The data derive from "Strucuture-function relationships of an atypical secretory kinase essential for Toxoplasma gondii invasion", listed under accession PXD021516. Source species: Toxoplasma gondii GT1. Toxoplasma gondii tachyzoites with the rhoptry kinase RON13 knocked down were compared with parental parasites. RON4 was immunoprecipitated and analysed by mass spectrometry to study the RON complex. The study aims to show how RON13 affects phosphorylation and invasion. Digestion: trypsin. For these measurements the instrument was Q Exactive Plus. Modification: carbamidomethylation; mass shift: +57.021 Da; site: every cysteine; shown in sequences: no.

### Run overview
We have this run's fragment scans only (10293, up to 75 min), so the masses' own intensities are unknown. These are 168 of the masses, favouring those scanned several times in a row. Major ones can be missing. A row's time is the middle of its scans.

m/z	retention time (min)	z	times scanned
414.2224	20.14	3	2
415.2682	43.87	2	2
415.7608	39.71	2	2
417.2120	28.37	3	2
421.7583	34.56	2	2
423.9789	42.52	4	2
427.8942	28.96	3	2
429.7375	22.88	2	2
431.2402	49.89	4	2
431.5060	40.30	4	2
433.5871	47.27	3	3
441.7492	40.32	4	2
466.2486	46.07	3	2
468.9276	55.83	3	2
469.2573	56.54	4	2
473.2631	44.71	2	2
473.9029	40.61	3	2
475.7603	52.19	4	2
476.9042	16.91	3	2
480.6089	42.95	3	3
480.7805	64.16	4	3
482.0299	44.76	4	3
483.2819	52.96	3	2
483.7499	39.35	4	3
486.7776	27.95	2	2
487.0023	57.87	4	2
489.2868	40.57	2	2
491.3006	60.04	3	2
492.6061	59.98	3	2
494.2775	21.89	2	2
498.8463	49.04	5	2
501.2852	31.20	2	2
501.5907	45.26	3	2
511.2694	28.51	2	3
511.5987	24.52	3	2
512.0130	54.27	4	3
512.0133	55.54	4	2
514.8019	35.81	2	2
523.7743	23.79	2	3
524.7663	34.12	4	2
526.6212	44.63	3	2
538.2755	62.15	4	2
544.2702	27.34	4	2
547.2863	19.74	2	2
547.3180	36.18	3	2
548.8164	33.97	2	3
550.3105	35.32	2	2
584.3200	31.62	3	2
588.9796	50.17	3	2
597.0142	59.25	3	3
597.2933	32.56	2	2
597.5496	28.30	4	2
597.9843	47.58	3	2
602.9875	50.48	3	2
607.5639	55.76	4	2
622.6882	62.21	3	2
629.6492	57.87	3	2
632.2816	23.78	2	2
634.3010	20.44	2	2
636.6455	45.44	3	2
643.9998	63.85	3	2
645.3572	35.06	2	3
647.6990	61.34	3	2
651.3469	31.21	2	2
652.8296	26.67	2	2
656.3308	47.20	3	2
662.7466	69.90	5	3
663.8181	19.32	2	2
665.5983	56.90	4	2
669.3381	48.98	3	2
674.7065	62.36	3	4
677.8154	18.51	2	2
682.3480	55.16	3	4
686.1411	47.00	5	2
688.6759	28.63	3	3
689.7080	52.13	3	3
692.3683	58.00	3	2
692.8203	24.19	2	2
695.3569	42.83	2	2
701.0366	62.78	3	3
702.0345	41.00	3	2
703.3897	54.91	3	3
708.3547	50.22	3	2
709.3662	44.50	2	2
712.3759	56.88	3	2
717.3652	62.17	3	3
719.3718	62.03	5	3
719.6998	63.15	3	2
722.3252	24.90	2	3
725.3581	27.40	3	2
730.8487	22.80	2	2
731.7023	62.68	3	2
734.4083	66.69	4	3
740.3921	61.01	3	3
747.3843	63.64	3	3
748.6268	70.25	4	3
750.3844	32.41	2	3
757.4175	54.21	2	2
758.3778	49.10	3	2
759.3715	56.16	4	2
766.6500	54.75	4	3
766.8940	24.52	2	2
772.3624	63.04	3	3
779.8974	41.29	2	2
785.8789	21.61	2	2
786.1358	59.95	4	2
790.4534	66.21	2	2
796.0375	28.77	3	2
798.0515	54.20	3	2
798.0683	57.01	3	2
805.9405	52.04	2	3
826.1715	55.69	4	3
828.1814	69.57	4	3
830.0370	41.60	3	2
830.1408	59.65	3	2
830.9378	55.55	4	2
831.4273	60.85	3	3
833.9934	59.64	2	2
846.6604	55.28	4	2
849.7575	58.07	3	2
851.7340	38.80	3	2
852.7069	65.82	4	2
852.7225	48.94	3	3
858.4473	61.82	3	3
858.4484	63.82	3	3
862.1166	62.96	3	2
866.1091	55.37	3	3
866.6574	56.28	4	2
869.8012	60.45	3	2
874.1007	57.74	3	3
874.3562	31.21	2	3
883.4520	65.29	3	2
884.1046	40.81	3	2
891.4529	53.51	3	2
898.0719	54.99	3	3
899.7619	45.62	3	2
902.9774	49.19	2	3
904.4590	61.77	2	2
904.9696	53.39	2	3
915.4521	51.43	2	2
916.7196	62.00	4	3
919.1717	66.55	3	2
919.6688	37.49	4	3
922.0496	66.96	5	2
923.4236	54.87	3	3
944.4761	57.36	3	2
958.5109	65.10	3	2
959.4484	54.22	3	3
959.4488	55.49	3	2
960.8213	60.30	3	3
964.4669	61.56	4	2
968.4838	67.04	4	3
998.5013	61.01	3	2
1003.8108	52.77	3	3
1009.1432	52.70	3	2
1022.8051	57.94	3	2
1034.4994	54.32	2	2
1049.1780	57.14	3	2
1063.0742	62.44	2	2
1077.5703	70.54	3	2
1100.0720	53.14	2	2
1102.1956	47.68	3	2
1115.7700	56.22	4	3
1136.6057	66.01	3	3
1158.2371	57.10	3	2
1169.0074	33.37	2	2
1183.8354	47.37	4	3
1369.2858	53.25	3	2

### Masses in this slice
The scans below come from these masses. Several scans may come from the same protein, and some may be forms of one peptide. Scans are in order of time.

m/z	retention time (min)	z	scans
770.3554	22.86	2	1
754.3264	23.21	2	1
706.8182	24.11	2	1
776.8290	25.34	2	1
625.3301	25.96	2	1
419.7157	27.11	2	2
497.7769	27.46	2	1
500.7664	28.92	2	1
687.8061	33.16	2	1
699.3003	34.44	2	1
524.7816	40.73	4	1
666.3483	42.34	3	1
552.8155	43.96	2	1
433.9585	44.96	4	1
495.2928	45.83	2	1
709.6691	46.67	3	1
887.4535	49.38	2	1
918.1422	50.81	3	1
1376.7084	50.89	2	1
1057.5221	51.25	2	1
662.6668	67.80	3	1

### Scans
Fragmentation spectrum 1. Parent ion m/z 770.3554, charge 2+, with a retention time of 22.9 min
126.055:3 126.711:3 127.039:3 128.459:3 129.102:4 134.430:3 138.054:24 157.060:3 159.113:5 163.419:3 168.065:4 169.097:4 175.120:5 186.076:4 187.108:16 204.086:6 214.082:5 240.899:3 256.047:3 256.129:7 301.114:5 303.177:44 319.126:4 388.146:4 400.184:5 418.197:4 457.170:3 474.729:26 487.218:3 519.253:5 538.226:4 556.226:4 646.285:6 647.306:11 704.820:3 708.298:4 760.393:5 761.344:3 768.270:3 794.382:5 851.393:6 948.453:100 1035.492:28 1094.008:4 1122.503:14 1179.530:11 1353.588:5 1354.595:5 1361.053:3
Proposed peptides:
#1 VSSSGSSPGFQTDQR	99%
Source protein: Uncharacterized protein (TGGT1_270220, S7WD62)
Peak labels: a2 159.113; b2-H2O 169.097; y1 175.120; b2 187.108; b3-H2O 256.129; y2 303.177; SSSG internal 319.126; b5-H2O 400.184; b5 418.197; y8^2 474.729; b6-H2O 487.218; y4 519.253; PGFQTD internal 646.285; y5 647.306; p-H2O^2 761.344; y6 794.382; y7 851.393; y8 948.453; y9 1035.492; b12 1122.503; y11 1179.530; y13 1353.588; y13 isotope 1354.595

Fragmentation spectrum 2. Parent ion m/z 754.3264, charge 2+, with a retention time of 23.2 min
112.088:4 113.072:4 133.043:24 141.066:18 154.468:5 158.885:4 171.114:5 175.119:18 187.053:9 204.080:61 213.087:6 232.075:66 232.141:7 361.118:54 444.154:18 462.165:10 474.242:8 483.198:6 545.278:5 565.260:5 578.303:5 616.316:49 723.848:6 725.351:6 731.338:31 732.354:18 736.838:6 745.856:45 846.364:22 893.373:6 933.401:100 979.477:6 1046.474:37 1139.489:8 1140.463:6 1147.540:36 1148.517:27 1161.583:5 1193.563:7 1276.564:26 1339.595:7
Proposed peptides:
#1 CAETLSDDAANQGR	99%
Source protein: Uncharacterized protein (TGGT1_270220, S7WD62)
Peak labels: Imm-R-NH3 112.088; a1 133.043; y1 175.119; a2 204.080; b2 232.075; y2 232.141; b3 361.118; b4-H2O 444.154; b4 462.165; y4 474.242; y5 545.278; y11-H2O^2 565.260; y6 616.316; y7 731.338; y8 846.364; y9 933.401; y10 1046.474; y11 1147.540; y12 1276.564

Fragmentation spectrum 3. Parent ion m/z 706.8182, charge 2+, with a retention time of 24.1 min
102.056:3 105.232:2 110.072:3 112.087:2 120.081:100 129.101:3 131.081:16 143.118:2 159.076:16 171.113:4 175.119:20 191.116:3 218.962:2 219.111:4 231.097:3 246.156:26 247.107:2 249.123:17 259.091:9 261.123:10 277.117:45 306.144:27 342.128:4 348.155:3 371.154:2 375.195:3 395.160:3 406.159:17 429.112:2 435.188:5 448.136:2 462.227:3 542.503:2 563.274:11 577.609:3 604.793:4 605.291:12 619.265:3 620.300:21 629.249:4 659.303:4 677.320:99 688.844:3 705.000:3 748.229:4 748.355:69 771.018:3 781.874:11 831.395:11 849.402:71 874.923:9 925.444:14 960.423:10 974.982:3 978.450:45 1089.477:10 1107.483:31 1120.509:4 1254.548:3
Proposed peptides:
#1 SAFEETAGGTSEAR	99%
Source protein: Glycerol-3-phosphate-acyltransferase (TGGT1_256980, S7UZ60)
Peak labels: Imm-E 102.056; Imm-R-NH3 112.087; Imm-F 120.081; a2 131.081; b2 159.076; y1 175.119; AF-CO internal 191.116; AF internal 219.111; ET internal 231.097; y2 246.156; FE-CO internal 249.123; EE internal 259.091; FE internal 277.117; b3 306.144; AFE internal 348.155; y3 375.195; FEE internal 406.159; b4 435.188; y4 462.227; y5 563.274; y12-NH3^2 619.265; y6 620.300; y7-H2O 659.303; y7 677.320; y8 748.355; y9-H2O 831.395; y9 849.402; y10-H2O 960.423; y10 978.450; y11-H2O 1089.477; y11 1107.483; y12 1254.548

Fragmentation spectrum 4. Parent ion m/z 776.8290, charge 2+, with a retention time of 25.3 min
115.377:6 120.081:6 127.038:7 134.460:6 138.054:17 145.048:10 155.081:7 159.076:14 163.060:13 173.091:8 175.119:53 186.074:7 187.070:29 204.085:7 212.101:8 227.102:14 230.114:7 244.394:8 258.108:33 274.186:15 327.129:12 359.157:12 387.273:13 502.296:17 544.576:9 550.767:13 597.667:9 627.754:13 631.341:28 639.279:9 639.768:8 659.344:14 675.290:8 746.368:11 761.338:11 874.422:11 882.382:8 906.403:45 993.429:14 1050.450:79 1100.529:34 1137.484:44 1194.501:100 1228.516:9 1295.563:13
Proposed peptides:
#1 ADATGSGSCDEDIVR	99%
Source protein: Uncharacterized protein (TGGT1_270220, S7WD62)
Peak labels: AT-H2O internal 155.081; a2 159.076; AT internal 173.091; y1 175.119; b2 187.070; a3 230.114; b3 258.108; y2 274.186; b4 359.157; y3 387.273; y4 502.296; y5 631.341; y12-H2O^2 639.279; y12-NH3^2 639.768; y13-NH3^2 675.290; y6 746.368; y7 906.403; y8 993.429; y9 1050.450; y10 1137.484; y11 1194.501; y12 1295.563

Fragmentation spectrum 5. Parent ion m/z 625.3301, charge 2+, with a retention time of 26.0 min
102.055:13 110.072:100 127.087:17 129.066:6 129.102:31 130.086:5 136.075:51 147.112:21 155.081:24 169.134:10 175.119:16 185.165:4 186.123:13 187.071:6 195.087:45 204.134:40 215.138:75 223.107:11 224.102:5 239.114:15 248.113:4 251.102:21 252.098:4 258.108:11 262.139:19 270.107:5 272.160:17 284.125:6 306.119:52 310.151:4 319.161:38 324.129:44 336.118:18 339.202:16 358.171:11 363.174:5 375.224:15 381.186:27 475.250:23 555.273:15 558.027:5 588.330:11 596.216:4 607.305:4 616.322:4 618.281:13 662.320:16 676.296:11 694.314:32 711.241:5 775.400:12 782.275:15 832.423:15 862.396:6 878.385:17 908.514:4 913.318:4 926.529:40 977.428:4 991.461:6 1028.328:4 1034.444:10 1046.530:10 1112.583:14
Proposed peptides:
#1 AMVTVVSSGVDGK	90%
Source protein: WD domain, G-beta repeat-containing protein (TGGT1_228100, S7WD55)
Peak labels: y1-H2O 129.102; y1-NH3 130.086; y1 147.112; y2-H2O 186.123; y2 204.134; y3 319.161; y5 475.250; p-H2O^2 616.322; b8 775.400; b9 832.423

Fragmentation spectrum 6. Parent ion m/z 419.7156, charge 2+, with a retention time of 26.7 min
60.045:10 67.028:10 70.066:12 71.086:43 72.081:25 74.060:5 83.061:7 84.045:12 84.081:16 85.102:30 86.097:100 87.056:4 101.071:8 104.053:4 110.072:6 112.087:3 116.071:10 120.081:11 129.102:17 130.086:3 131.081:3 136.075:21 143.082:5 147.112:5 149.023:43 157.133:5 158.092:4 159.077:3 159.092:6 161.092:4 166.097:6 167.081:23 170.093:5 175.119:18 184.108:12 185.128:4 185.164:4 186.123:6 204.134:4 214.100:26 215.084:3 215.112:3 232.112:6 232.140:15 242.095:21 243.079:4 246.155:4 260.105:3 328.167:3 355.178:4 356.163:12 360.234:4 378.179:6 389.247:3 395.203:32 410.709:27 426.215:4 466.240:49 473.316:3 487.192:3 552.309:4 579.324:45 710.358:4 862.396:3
Proposed peptides:
#1 QMLAYGR	99%
Source protein: Putative peptidase M16 family potein (TGGT1_236210, S7W617)
Peak labels: Imm-Q-NH3 84.045; Imm-L/I 86.097; a1 101.071; Imm-M 104.053; Imm-R-NH3 112.087; Imm-Y 136.075; LA-CO internal 157.133; y1-NH3 158.092; y1 175.119; LA internal 185.128; y2-NH3 215.112; a2 232.112; y2 232.140; b2-H2O 242.095; b2-NH3 243.079; b2 260.105; b3-H2O 355.178; b3-NH3 356.163; y3-NH3 378.179; y3 395.203; p-H2O^2 410.709; b4-H2O 426.215; y4 466.240; y5 579.324; y6 710.358

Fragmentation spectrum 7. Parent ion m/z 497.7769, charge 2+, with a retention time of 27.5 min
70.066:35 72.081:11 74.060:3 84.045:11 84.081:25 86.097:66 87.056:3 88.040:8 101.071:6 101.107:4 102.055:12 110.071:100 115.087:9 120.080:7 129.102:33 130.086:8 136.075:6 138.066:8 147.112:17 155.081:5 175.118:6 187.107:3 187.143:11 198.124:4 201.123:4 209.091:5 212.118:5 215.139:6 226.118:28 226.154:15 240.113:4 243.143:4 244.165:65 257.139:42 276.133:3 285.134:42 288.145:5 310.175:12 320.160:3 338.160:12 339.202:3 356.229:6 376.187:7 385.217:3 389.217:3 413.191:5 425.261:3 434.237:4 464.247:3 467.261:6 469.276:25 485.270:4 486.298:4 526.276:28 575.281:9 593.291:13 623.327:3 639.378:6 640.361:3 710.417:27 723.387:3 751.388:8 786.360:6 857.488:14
Proposed peptides:
#1 HFAGLPQPK	99%
Source protein: Putative peptidase M16 family potein (TGGT1_236210, S7W617)
Peak labels: Imm-P 70.066; Imm-Q-NH3 84.045; Imm-K-NH3 84.081; Imm-L/I 86.097; Imm-Q 101.071; Imm-K 101.107; Imm-H 110.071; Imm-F 120.080; y1-H2O 129.102; y1-NH3 130.086; y1 147.112; PQ-CO internal 198.124; PQ internal 226.118; y2-H2O 226.154; y2 244.165; a2 257.139; FAG internal 276.133; b2 285.134; b3-H2O 338.160; LPQ internal 339.202; FAGL internal 389.217; b4 413.191; y4 469.276; b5 526.276; b6 623.327; y6 639.378; y7 710.417; a7 723.387; b7 751.388; y8 857.488

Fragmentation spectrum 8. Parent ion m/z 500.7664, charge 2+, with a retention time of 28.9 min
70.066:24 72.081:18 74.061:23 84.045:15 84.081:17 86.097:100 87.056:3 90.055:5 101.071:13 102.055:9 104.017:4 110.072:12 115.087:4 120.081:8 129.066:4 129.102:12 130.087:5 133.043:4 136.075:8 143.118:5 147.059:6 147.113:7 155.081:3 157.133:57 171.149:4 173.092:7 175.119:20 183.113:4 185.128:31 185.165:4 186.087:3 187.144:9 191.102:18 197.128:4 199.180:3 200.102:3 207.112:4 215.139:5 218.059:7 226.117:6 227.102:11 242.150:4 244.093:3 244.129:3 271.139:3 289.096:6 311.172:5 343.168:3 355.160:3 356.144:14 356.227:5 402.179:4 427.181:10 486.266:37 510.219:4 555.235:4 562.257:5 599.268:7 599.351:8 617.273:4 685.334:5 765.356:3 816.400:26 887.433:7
Proposed peptides:
#1 LAGCIPVDR	99%
Source protein: Glycerol-3-phosphate-acyltransferase (TGGT1_256980, S7UZ60)
Peak labels: Imm-P 70.066; Imm-V 72.081; Imm-L/I 86.097; AG-CO internal 101.071; AG internal 129.066; Imm-C(cam) 133.043; a2 157.133; y1 175.119; b2 185.128; PV internal 197.128; GC internal 218.059; b3 242.150; AGC internal 289.096; b4 402.179; y4 486.266; y5 599.351; y7 816.400; y8 887.433

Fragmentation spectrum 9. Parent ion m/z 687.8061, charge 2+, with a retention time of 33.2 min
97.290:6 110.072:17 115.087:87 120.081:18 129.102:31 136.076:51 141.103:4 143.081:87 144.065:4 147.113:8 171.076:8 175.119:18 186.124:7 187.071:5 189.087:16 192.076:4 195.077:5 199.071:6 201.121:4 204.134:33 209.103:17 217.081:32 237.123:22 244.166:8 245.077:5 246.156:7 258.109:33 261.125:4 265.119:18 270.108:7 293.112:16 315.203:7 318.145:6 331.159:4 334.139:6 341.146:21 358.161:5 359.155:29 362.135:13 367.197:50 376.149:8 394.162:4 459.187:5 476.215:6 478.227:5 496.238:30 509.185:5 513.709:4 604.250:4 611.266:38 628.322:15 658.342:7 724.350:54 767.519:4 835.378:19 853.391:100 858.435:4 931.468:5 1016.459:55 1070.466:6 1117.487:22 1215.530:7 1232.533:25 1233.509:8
Proposed peptides:
#1 AADTYELDEYGK	99%
Source protein: Putative SNAP protein (Soluble N-ethylmaleimide-sensitive factor Attachment Protein) (TGGT1_218760, A0A125YYE8)
Peak labels: a2 115.087; y1-H2O 129.102; Imm-Y 136.076; b2 143.081; y1 147.113; y2-H2O 186.124; AD internal 187.071; DT-CO internal 189.087; DT-H2O internal 199.071; y2 204.134; DT internal 217.081; TY-CO internal 237.123; DE internal 245.077; b3 258.109; TY internal 265.119; YE internal 293.112; a4 331.159; b4-H2O 341.146; ELD internal 358.161; b4 359.155; y3 367.197; TYE-H2O internal 376.149; TYE internal 394.162; y4-H2O 478.227; y4 496.238; DTYE internal 509.185; y5 611.266; y6 724.350; y7-H2O 835.378; y7 853.391; y8 1016.459; y10 1232.533

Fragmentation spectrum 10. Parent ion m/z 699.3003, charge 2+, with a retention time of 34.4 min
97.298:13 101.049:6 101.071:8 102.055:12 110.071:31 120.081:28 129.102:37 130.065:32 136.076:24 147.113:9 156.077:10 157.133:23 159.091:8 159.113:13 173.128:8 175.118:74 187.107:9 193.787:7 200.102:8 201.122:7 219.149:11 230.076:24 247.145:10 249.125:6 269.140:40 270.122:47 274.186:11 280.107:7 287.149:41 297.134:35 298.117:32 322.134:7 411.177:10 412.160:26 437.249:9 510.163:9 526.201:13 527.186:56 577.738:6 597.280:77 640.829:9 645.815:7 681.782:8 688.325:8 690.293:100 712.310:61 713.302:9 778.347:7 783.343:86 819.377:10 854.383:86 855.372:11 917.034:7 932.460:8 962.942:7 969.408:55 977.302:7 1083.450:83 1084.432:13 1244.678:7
Proposed peptides:
#1 QWNDAADCYVR	99%
Source protein: Putative SNAP protein (Soluble N-ethylmaleimide-sensitive factor Attachment Protein) (TGGT1_218760, A0A125YYE8)
Peak labels: a1 101.071; Imm-Y 136.076; Imm-W 159.091; y1 175.118; ND internal 230.076; y2 274.186; a2 287.149; b2-H2O 297.134; b2-NH3 298.117; b3-H2O 411.177; b3-NH3 412.160; y3 437.249; ADCY internal 510.163; b4-H2O 526.201; b4-NH3 527.186; y4 597.280; p-H2O^2 690.293; y5 712.310; y6 783.343; y7 854.383; y8 969.408; y9 1083.450

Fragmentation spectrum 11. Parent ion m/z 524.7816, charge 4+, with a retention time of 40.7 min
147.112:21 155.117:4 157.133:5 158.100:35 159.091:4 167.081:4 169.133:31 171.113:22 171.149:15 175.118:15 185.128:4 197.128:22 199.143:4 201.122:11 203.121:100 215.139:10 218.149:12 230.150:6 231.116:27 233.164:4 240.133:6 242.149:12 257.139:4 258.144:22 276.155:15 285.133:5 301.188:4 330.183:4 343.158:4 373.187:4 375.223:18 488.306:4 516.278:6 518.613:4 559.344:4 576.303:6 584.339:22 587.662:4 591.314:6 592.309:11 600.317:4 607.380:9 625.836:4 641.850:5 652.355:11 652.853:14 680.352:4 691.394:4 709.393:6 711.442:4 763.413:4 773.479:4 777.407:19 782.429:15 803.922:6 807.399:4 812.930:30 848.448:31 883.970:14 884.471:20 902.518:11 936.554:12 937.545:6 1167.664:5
Proposed peptides:
#1 MVVAAAGDVDHKELTALVEK	99%
Source protein: Putative peptidase M16 family potein (TGGT1_236210, S7W617)
Peak labels: y1 147.112; AL-CO internal 157.133; VA internal 171.113; VV-CO internal 171.149; AL internal 185.128; LT-H2O internal 197.128; VV internal 199.143; a2 203.121; LT internal 215.139; b2 231.116; VAA internal 242.149; y2-H2O 258.144; y2 276.155; b3 330.183; AGDV internal 343.158; y3 375.223; y4 488.306; y14^3 518.613; y5 559.344; y10^2 584.339; b7 600.317; y11^2 641.850; y12^2 691.394; y7 773.479; y14^2 777.407; y15-H2O^2 803.922; y15^2 812.930; y16^2 848.448; y17^2 883.970; y17^2 isotope 884.471; y8 902.518; y10 1167.664

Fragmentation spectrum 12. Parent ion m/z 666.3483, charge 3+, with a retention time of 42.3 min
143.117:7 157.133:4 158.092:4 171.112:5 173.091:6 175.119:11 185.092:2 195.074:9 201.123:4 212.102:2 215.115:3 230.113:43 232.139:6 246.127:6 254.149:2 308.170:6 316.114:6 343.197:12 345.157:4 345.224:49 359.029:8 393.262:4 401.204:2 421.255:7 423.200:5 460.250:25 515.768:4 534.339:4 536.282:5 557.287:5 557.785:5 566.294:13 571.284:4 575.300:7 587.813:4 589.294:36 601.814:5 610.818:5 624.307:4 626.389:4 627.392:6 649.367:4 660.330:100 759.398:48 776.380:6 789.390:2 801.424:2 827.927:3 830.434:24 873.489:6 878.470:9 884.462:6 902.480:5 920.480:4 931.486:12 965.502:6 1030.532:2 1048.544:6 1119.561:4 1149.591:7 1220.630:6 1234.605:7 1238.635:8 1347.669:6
Proposed peptides:
#1 TQLLGHLDSTTAVAEDIGR	99%
Source protein: Putative peptidase M16 family potein (TGGT1_236210, S7W617)
Peak labels: LG-CO internal 143.117; y1-NH3 158.092; LG internal 171.112; TA internal 173.091; y1 175.119; b2-H2O 212.102; y2-NH3 215.115; b2 230.113; y2 232.139; LGH internal 308.170; AED internal 316.114; b3 343.197; y3 345.224; LLGH internal 421.255; GHLD internal 423.200; y4 460.250; y5-H2O 571.284; b11-H2O^2 575.300; y5 589.294; b12-H2O^2 610.818; y6 660.330; y7 759.398; y16^2 827.927; y8 830.434; b8 878.470; y17^2 884.462; y9 931.486; b9 965.502; b10-H2O 1048.544; y11 1119.561; b11-H2O 1149.591; b12-H2O 1220.630; b12 1238.635; y13 1347.669

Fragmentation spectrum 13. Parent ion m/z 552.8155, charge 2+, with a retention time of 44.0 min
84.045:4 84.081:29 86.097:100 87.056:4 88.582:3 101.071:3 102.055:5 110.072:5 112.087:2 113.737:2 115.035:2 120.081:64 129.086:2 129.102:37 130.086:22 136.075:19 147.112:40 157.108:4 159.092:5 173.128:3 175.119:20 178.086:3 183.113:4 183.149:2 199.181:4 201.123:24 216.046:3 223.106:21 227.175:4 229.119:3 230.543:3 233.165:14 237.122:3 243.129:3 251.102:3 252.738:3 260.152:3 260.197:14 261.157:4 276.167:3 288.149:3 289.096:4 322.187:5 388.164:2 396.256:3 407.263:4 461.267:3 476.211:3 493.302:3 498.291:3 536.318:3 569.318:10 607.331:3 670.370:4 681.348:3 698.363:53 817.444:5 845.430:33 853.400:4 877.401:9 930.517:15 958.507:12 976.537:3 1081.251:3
Proposed peptides:
#1 RMPLAEFLK	99%
Source protein: Putative peptidase M16 family potein (TGGT1_236210, S7W617)
Peak labels: Imm-E-H2O 84.045; Imm-K-NH3 84.081; Imm-L/I 86.097; Imm-E 102.055; Imm-R-NH3 112.087; Imm-F 120.081; y1-H2O 129.102; y1-NH3 130.086; y1 147.112; FL-CO internal 233.165; a2 260.152; y2 260.197; FL internal 261.157; b2 288.149; y3 407.263; b4 498.291; y4 536.318; b5 569.318; a6 670.370; b6-NH3 681.348; b6 698.363; b7 845.430; y8-H2O 930.517; b8 958.507

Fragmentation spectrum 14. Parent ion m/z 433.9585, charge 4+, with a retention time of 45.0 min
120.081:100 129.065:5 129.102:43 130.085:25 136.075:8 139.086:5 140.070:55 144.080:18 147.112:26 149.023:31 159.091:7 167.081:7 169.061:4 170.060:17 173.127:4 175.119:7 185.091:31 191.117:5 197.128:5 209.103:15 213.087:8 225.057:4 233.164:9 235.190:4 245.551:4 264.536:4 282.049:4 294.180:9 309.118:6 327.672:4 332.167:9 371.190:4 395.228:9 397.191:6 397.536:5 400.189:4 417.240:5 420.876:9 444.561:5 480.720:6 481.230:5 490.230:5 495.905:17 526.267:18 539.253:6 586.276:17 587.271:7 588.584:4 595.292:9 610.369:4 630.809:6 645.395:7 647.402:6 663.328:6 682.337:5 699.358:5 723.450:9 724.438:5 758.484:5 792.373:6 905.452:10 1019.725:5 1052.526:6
Proposed peptides:
#1 ETNGAAHFLEHMTFK	99%
Source protein: Putative peptidase M16 family potein (TGGT1_236210, S7W617)
Peak labels: Imm-F 120.081; y1-H2O 129.102; y1-NH3 130.085; y1 147.112; b2-H2O 213.087; y2 294.180; y5^2 332.167; y3 395.228; y10^3 420.876; y4 526.267; y9^2 595.292; y10^2 630.809; y5 663.328; y6 792.373; y7 905.452; y8 1052.526

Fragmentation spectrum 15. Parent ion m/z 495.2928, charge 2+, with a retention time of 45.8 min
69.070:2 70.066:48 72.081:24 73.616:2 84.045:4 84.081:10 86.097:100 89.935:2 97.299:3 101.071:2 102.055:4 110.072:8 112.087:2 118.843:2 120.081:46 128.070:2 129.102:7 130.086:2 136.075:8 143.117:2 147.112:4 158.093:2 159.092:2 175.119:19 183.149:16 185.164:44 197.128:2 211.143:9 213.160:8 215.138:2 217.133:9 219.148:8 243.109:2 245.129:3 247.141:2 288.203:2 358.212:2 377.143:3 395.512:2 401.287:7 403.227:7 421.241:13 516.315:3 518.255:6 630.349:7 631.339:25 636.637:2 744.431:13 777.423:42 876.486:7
Proposed peptides:
#1 IVFNDLLR	99%
Source protein: Peptidase family M3 protein (TGGT1_226420, S7W5N6)
Peak labels: Imm-V 72.081; Imm-L/I 86.097; Imm-R-NH3 112.087; Imm-F 120.081; y1-NH3 158.093; y1 175.119; a2 185.164; b2 213.160; VF-CO internal 219.148; VF internal 247.141; y2 288.203; FND internal 377.143; y3 401.287; y4 516.315; y5 630.349; y6 777.423; y7 876.486

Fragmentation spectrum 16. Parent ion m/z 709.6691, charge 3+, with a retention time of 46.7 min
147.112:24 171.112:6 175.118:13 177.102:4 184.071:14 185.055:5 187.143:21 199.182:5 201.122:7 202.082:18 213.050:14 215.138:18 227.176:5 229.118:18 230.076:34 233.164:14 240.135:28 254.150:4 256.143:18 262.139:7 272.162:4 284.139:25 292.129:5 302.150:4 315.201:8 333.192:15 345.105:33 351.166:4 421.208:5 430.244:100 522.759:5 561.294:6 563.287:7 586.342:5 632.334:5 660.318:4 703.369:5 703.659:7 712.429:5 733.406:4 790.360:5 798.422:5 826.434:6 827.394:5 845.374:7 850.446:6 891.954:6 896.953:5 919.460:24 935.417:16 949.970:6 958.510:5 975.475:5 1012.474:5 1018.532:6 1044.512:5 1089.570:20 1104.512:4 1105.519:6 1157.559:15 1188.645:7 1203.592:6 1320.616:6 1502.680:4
Proposed peptides:
#1 NDDMGPTAHVAVGFEGVPWK	99%
Source protein: Putative peptidase M16 family potein (TGGT1_236210, S7W617)
Peak labels: y1 147.112; VA internal 171.112; a2 202.082; b2-NH3 213.050; b2 230.076; GVP internal 254.150; PW-CO internal 256.143; PW internal 284.139; y2 333.192; b3 345.105; y3 430.244; y5 586.342; p-H2O^3 703.659; y16^2 826.434; y17^2 891.954; y8 919.460; y9 1018.532; y10 1089.570; y11 1188.645

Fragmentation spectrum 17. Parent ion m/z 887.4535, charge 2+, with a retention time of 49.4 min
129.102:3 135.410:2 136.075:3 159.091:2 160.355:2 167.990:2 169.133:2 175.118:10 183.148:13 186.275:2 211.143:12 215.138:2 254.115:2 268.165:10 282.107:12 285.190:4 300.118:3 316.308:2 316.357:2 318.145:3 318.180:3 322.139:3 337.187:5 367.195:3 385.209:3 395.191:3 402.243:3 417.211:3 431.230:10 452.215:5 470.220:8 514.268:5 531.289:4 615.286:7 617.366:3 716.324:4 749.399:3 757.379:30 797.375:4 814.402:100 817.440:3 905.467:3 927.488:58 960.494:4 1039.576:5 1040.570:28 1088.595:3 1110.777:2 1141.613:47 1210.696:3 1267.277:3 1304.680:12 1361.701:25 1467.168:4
Proposed peptides:
#1 DSPLGYTILGPEENIR	99%
Source protein: Putative peptidase M16 family potein (TGGT1_236210, S7W617)
Peak labels: Imm-Y 136.075; y1 175.118; PL-CO internal 183.148; PL internal 211.143; TI internal 215.138; PLG internal 268.165; b3-H2O 282.107; b3 300.118; GYT internal 322.139; b4-H2O 395.191; y3 402.243; PLGY internal 431.230; b5-H2O 452.215; b5 470.220; y4-NH3 514.268; y4 531.289; b7-H2O 716.324; y6 757.379; y7-NH3 797.375; y7 814.402; y8 927.488; b9 960.494; y9 1040.570; y10 1141.613; y11 1304.680; y12 1361.701

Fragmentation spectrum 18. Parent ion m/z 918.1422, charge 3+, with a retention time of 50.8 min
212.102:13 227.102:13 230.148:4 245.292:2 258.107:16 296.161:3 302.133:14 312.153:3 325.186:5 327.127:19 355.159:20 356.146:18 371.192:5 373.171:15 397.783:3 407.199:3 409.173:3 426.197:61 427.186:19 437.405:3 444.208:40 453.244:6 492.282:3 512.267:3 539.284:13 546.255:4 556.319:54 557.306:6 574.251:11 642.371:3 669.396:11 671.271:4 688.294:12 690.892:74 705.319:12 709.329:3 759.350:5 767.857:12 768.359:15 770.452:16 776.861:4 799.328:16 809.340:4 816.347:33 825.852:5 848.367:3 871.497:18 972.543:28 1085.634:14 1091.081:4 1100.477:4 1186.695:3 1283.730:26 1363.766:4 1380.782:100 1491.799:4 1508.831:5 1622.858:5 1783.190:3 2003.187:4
Proposed peptides:
#1 SVDAAIPEEAFNQPPTLTTTLPNGIR	99%
Source protein: Putative peptidase M16 family potein (TGGT1_236210, S7W617)
Peak labels: PN internal 212.102; PE internal 227.102; DAA internal 258.107; PPT internal 296.161; b3 302.133; LPN internal 325.186; b4-H2O 355.159; PEE internal 356.146; DAAI internal 371.192; b4 373.171; b5-H2O 426.197; b5 444.208; b6-H2O 539.284; y5 556.319; PEEAF internal 574.251; y12^2 642.371; y6 669.396; PEEAFN internal 688.294; y13^2 690.892; y7 770.452; y8 871.497; y9 972.543; y10 1085.634; y11 1186.695; y12 1283.730; y13-NH3 1363.766; y13 1380.782; y14-NH3 1491.799; y14 1508.831; y15 1622.858

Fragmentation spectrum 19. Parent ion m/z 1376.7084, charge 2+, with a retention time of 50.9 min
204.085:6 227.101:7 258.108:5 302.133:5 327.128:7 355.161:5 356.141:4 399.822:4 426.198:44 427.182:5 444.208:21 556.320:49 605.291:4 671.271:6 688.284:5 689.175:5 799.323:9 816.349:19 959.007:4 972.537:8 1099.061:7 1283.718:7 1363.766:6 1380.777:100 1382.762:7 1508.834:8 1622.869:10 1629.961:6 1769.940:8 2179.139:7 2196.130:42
The same neutral mass as scan 18, at another charge and at about the same time. The peaks in common include scan 18's b3, b5, y5, y9, y12, y13, y14 and y15.
Proposed peptides:
#1 SVDAAIPEEAFNQPPTLTTTLPNGIR	90%
Source protein: Putative peptidase M16 family potein (TGGT1_236210, S7W617)
Peak labels: PE internal 227.101; DAA internal 258.108; b3 302.133; b4-H2O 355.161; PEE internal 356.141; b5-H2O 426.198; PEEA internal 427.182; b5 444.208; y5 556.320; y9 972.537; y12 1283.718; y13-NH3 1363.766; y13 1380.777; y14 1508.834; y15 1622.869; y16 1769.940; y20-NH3 2179.139; y20 2196.130

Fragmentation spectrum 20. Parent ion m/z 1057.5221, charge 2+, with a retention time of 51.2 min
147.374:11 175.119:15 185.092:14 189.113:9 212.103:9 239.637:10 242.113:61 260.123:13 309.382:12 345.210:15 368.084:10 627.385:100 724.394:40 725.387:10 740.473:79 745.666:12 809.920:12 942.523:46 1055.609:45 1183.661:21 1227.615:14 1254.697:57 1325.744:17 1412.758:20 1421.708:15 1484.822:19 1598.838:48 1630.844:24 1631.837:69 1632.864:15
Proposed peptides:
#1 GDSGAGADASAAQLSDIPELLR	90%
Source protein: Putative SNAP protein (Soluble N-ethylmaleimide-sensitive factor Attachment Protein) (TGGT1_218760, A0A125YYE8)
Peak labels: y1 175.119; y5 627.385; y6 740.473; y8 942.523; y9 1055.609; y10 1183.661; y11 1254.697; y12 1325.744; y13 1412.758; y15 1598.838

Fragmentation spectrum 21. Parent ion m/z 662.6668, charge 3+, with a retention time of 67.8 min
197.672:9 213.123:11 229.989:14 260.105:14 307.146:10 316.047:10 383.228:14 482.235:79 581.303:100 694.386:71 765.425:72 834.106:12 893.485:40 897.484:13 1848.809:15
Proposed peptides:
#1 SPDAVTFMLMQAIVGSYR	90%
Source protein: Putative peptidase M16 family potein (TGGT1_236210, S7W617)
Peak labels: MQ internal 260.105; y4 482.235; y5 581.303; y6 694.386; y7 765.425; y8 893.485

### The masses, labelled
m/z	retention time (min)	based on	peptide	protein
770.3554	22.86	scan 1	VSSSGSSPGFQTDQR	Uncharacterized protein (S7WD62)
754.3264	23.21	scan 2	CAETLSDDAANQGR	Uncharacterized protein (S7WD62)
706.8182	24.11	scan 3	SAFEETAGGTSEAR	Glycerol-3-phosphate-acyltransferase (S7UZ60)
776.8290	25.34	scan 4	ADATGSGSCDEDIVR	Uncharacterized protein (S7WD62)
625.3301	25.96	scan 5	AMVTVVSSGVDGK	WD domain, G-beta repeat-containing protein (S7WD55)
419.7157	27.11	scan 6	QMLAYGR	Putative peptidase M16 family potein (S7W617)
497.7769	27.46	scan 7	HFAGLPQPK	Putative peptidase M16 family potein (S7W617)
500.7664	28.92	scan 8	LAGCIPVDR	Glycerol-3-phosphate-acyltransferase (S7UZ60)
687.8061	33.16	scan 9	AADTYELDEYGK	Putative SNAP protein (Soluble N-ethylmaleimide-sensitive factor Attachment Protein) (A0A125YYE8)
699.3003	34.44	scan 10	QWNDAADCYVR	Putative SNAP protein (Soluble N-ethylmaleimide-sensitive factor Attachment Protein) (A0A125YYE8)
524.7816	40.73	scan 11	MVVAAAGDVDHKELTALVEK	Putative peptidase M16 family potein (S7W617)
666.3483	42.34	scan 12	TQLLGHLDSTTAVAEDIGR	Putative peptidase M16 family potein (S7W617)
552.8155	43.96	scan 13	RMPLAEFLK	Putative peptidase M16 family potein (S7W617)
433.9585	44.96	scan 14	ETNGAAHFLEHMTFK	Putative peptidase M16 family potein (S7W617)
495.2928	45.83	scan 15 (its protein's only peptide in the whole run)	IVFNDLLR	Peptidase family M3 protein (S7W5N6) (rests on one peptide)
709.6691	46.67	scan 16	NDDMGPTAHVAVGFEGVPWK	Putative peptidase M16 family potein (S7W617)
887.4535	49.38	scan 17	DSPLGYTILGPEENIR	Putative peptidase M16 family potein (S7W617)
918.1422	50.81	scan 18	SVDAAIPEEAFNQPPTLTTTLPNGIR	Putative peptidase M16 family potein (S7W617)
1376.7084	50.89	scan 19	SVDAAIPEEAFNQPPTLTTTLPNGIR	Putative peptidase M16 family potein (S7W617)
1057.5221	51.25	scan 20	GDSGAGADASAAQLSDIPELLR	Putative SNAP protein (Soluble N-ethylmaleimide-sensitive factor Attachment Protein) (A0A125YYE8)
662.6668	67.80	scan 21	SPDAVTFMLMQAIVGSYR	Putative peptidase M16 family potein (S7W617)

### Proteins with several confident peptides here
- Scans 1, 2 and 4: 3 peptides of Uncharacterized protein (TGGT1_270220, S7WD62). These scans cover residues 230-244, 1062-1075 and 1238-1252 of its 1296 residues.
- Scans 3 and 8: 2 peptides of Glycerol-3-phosphate-acyltransferase (TGGT1_256980, S7UZ60). These scans cover residues 78-86 and 189-202 of its 1002 residues.
- Scans 6, 7, 11, 12, 13, 14, 16, 17, 18, 19 and 21: 10 peptides of Putative peptidase M16 family potein (TGGT1_236210, S7W617). These scans cover residues 54-79, 107-121, 216-231, 251-279, 301-338 and 426-460 of its 509 residues.
- Scans 9, 10 and 20: 3 peptides of Putative SNAP protein (Soluble N-ethylmaleimide-sensitive factor Attachment Protein) (TGGT1_218760, A0A125YYE8). These scans cover residues 4-25, 66-76 and 166-177 of its 329 residues.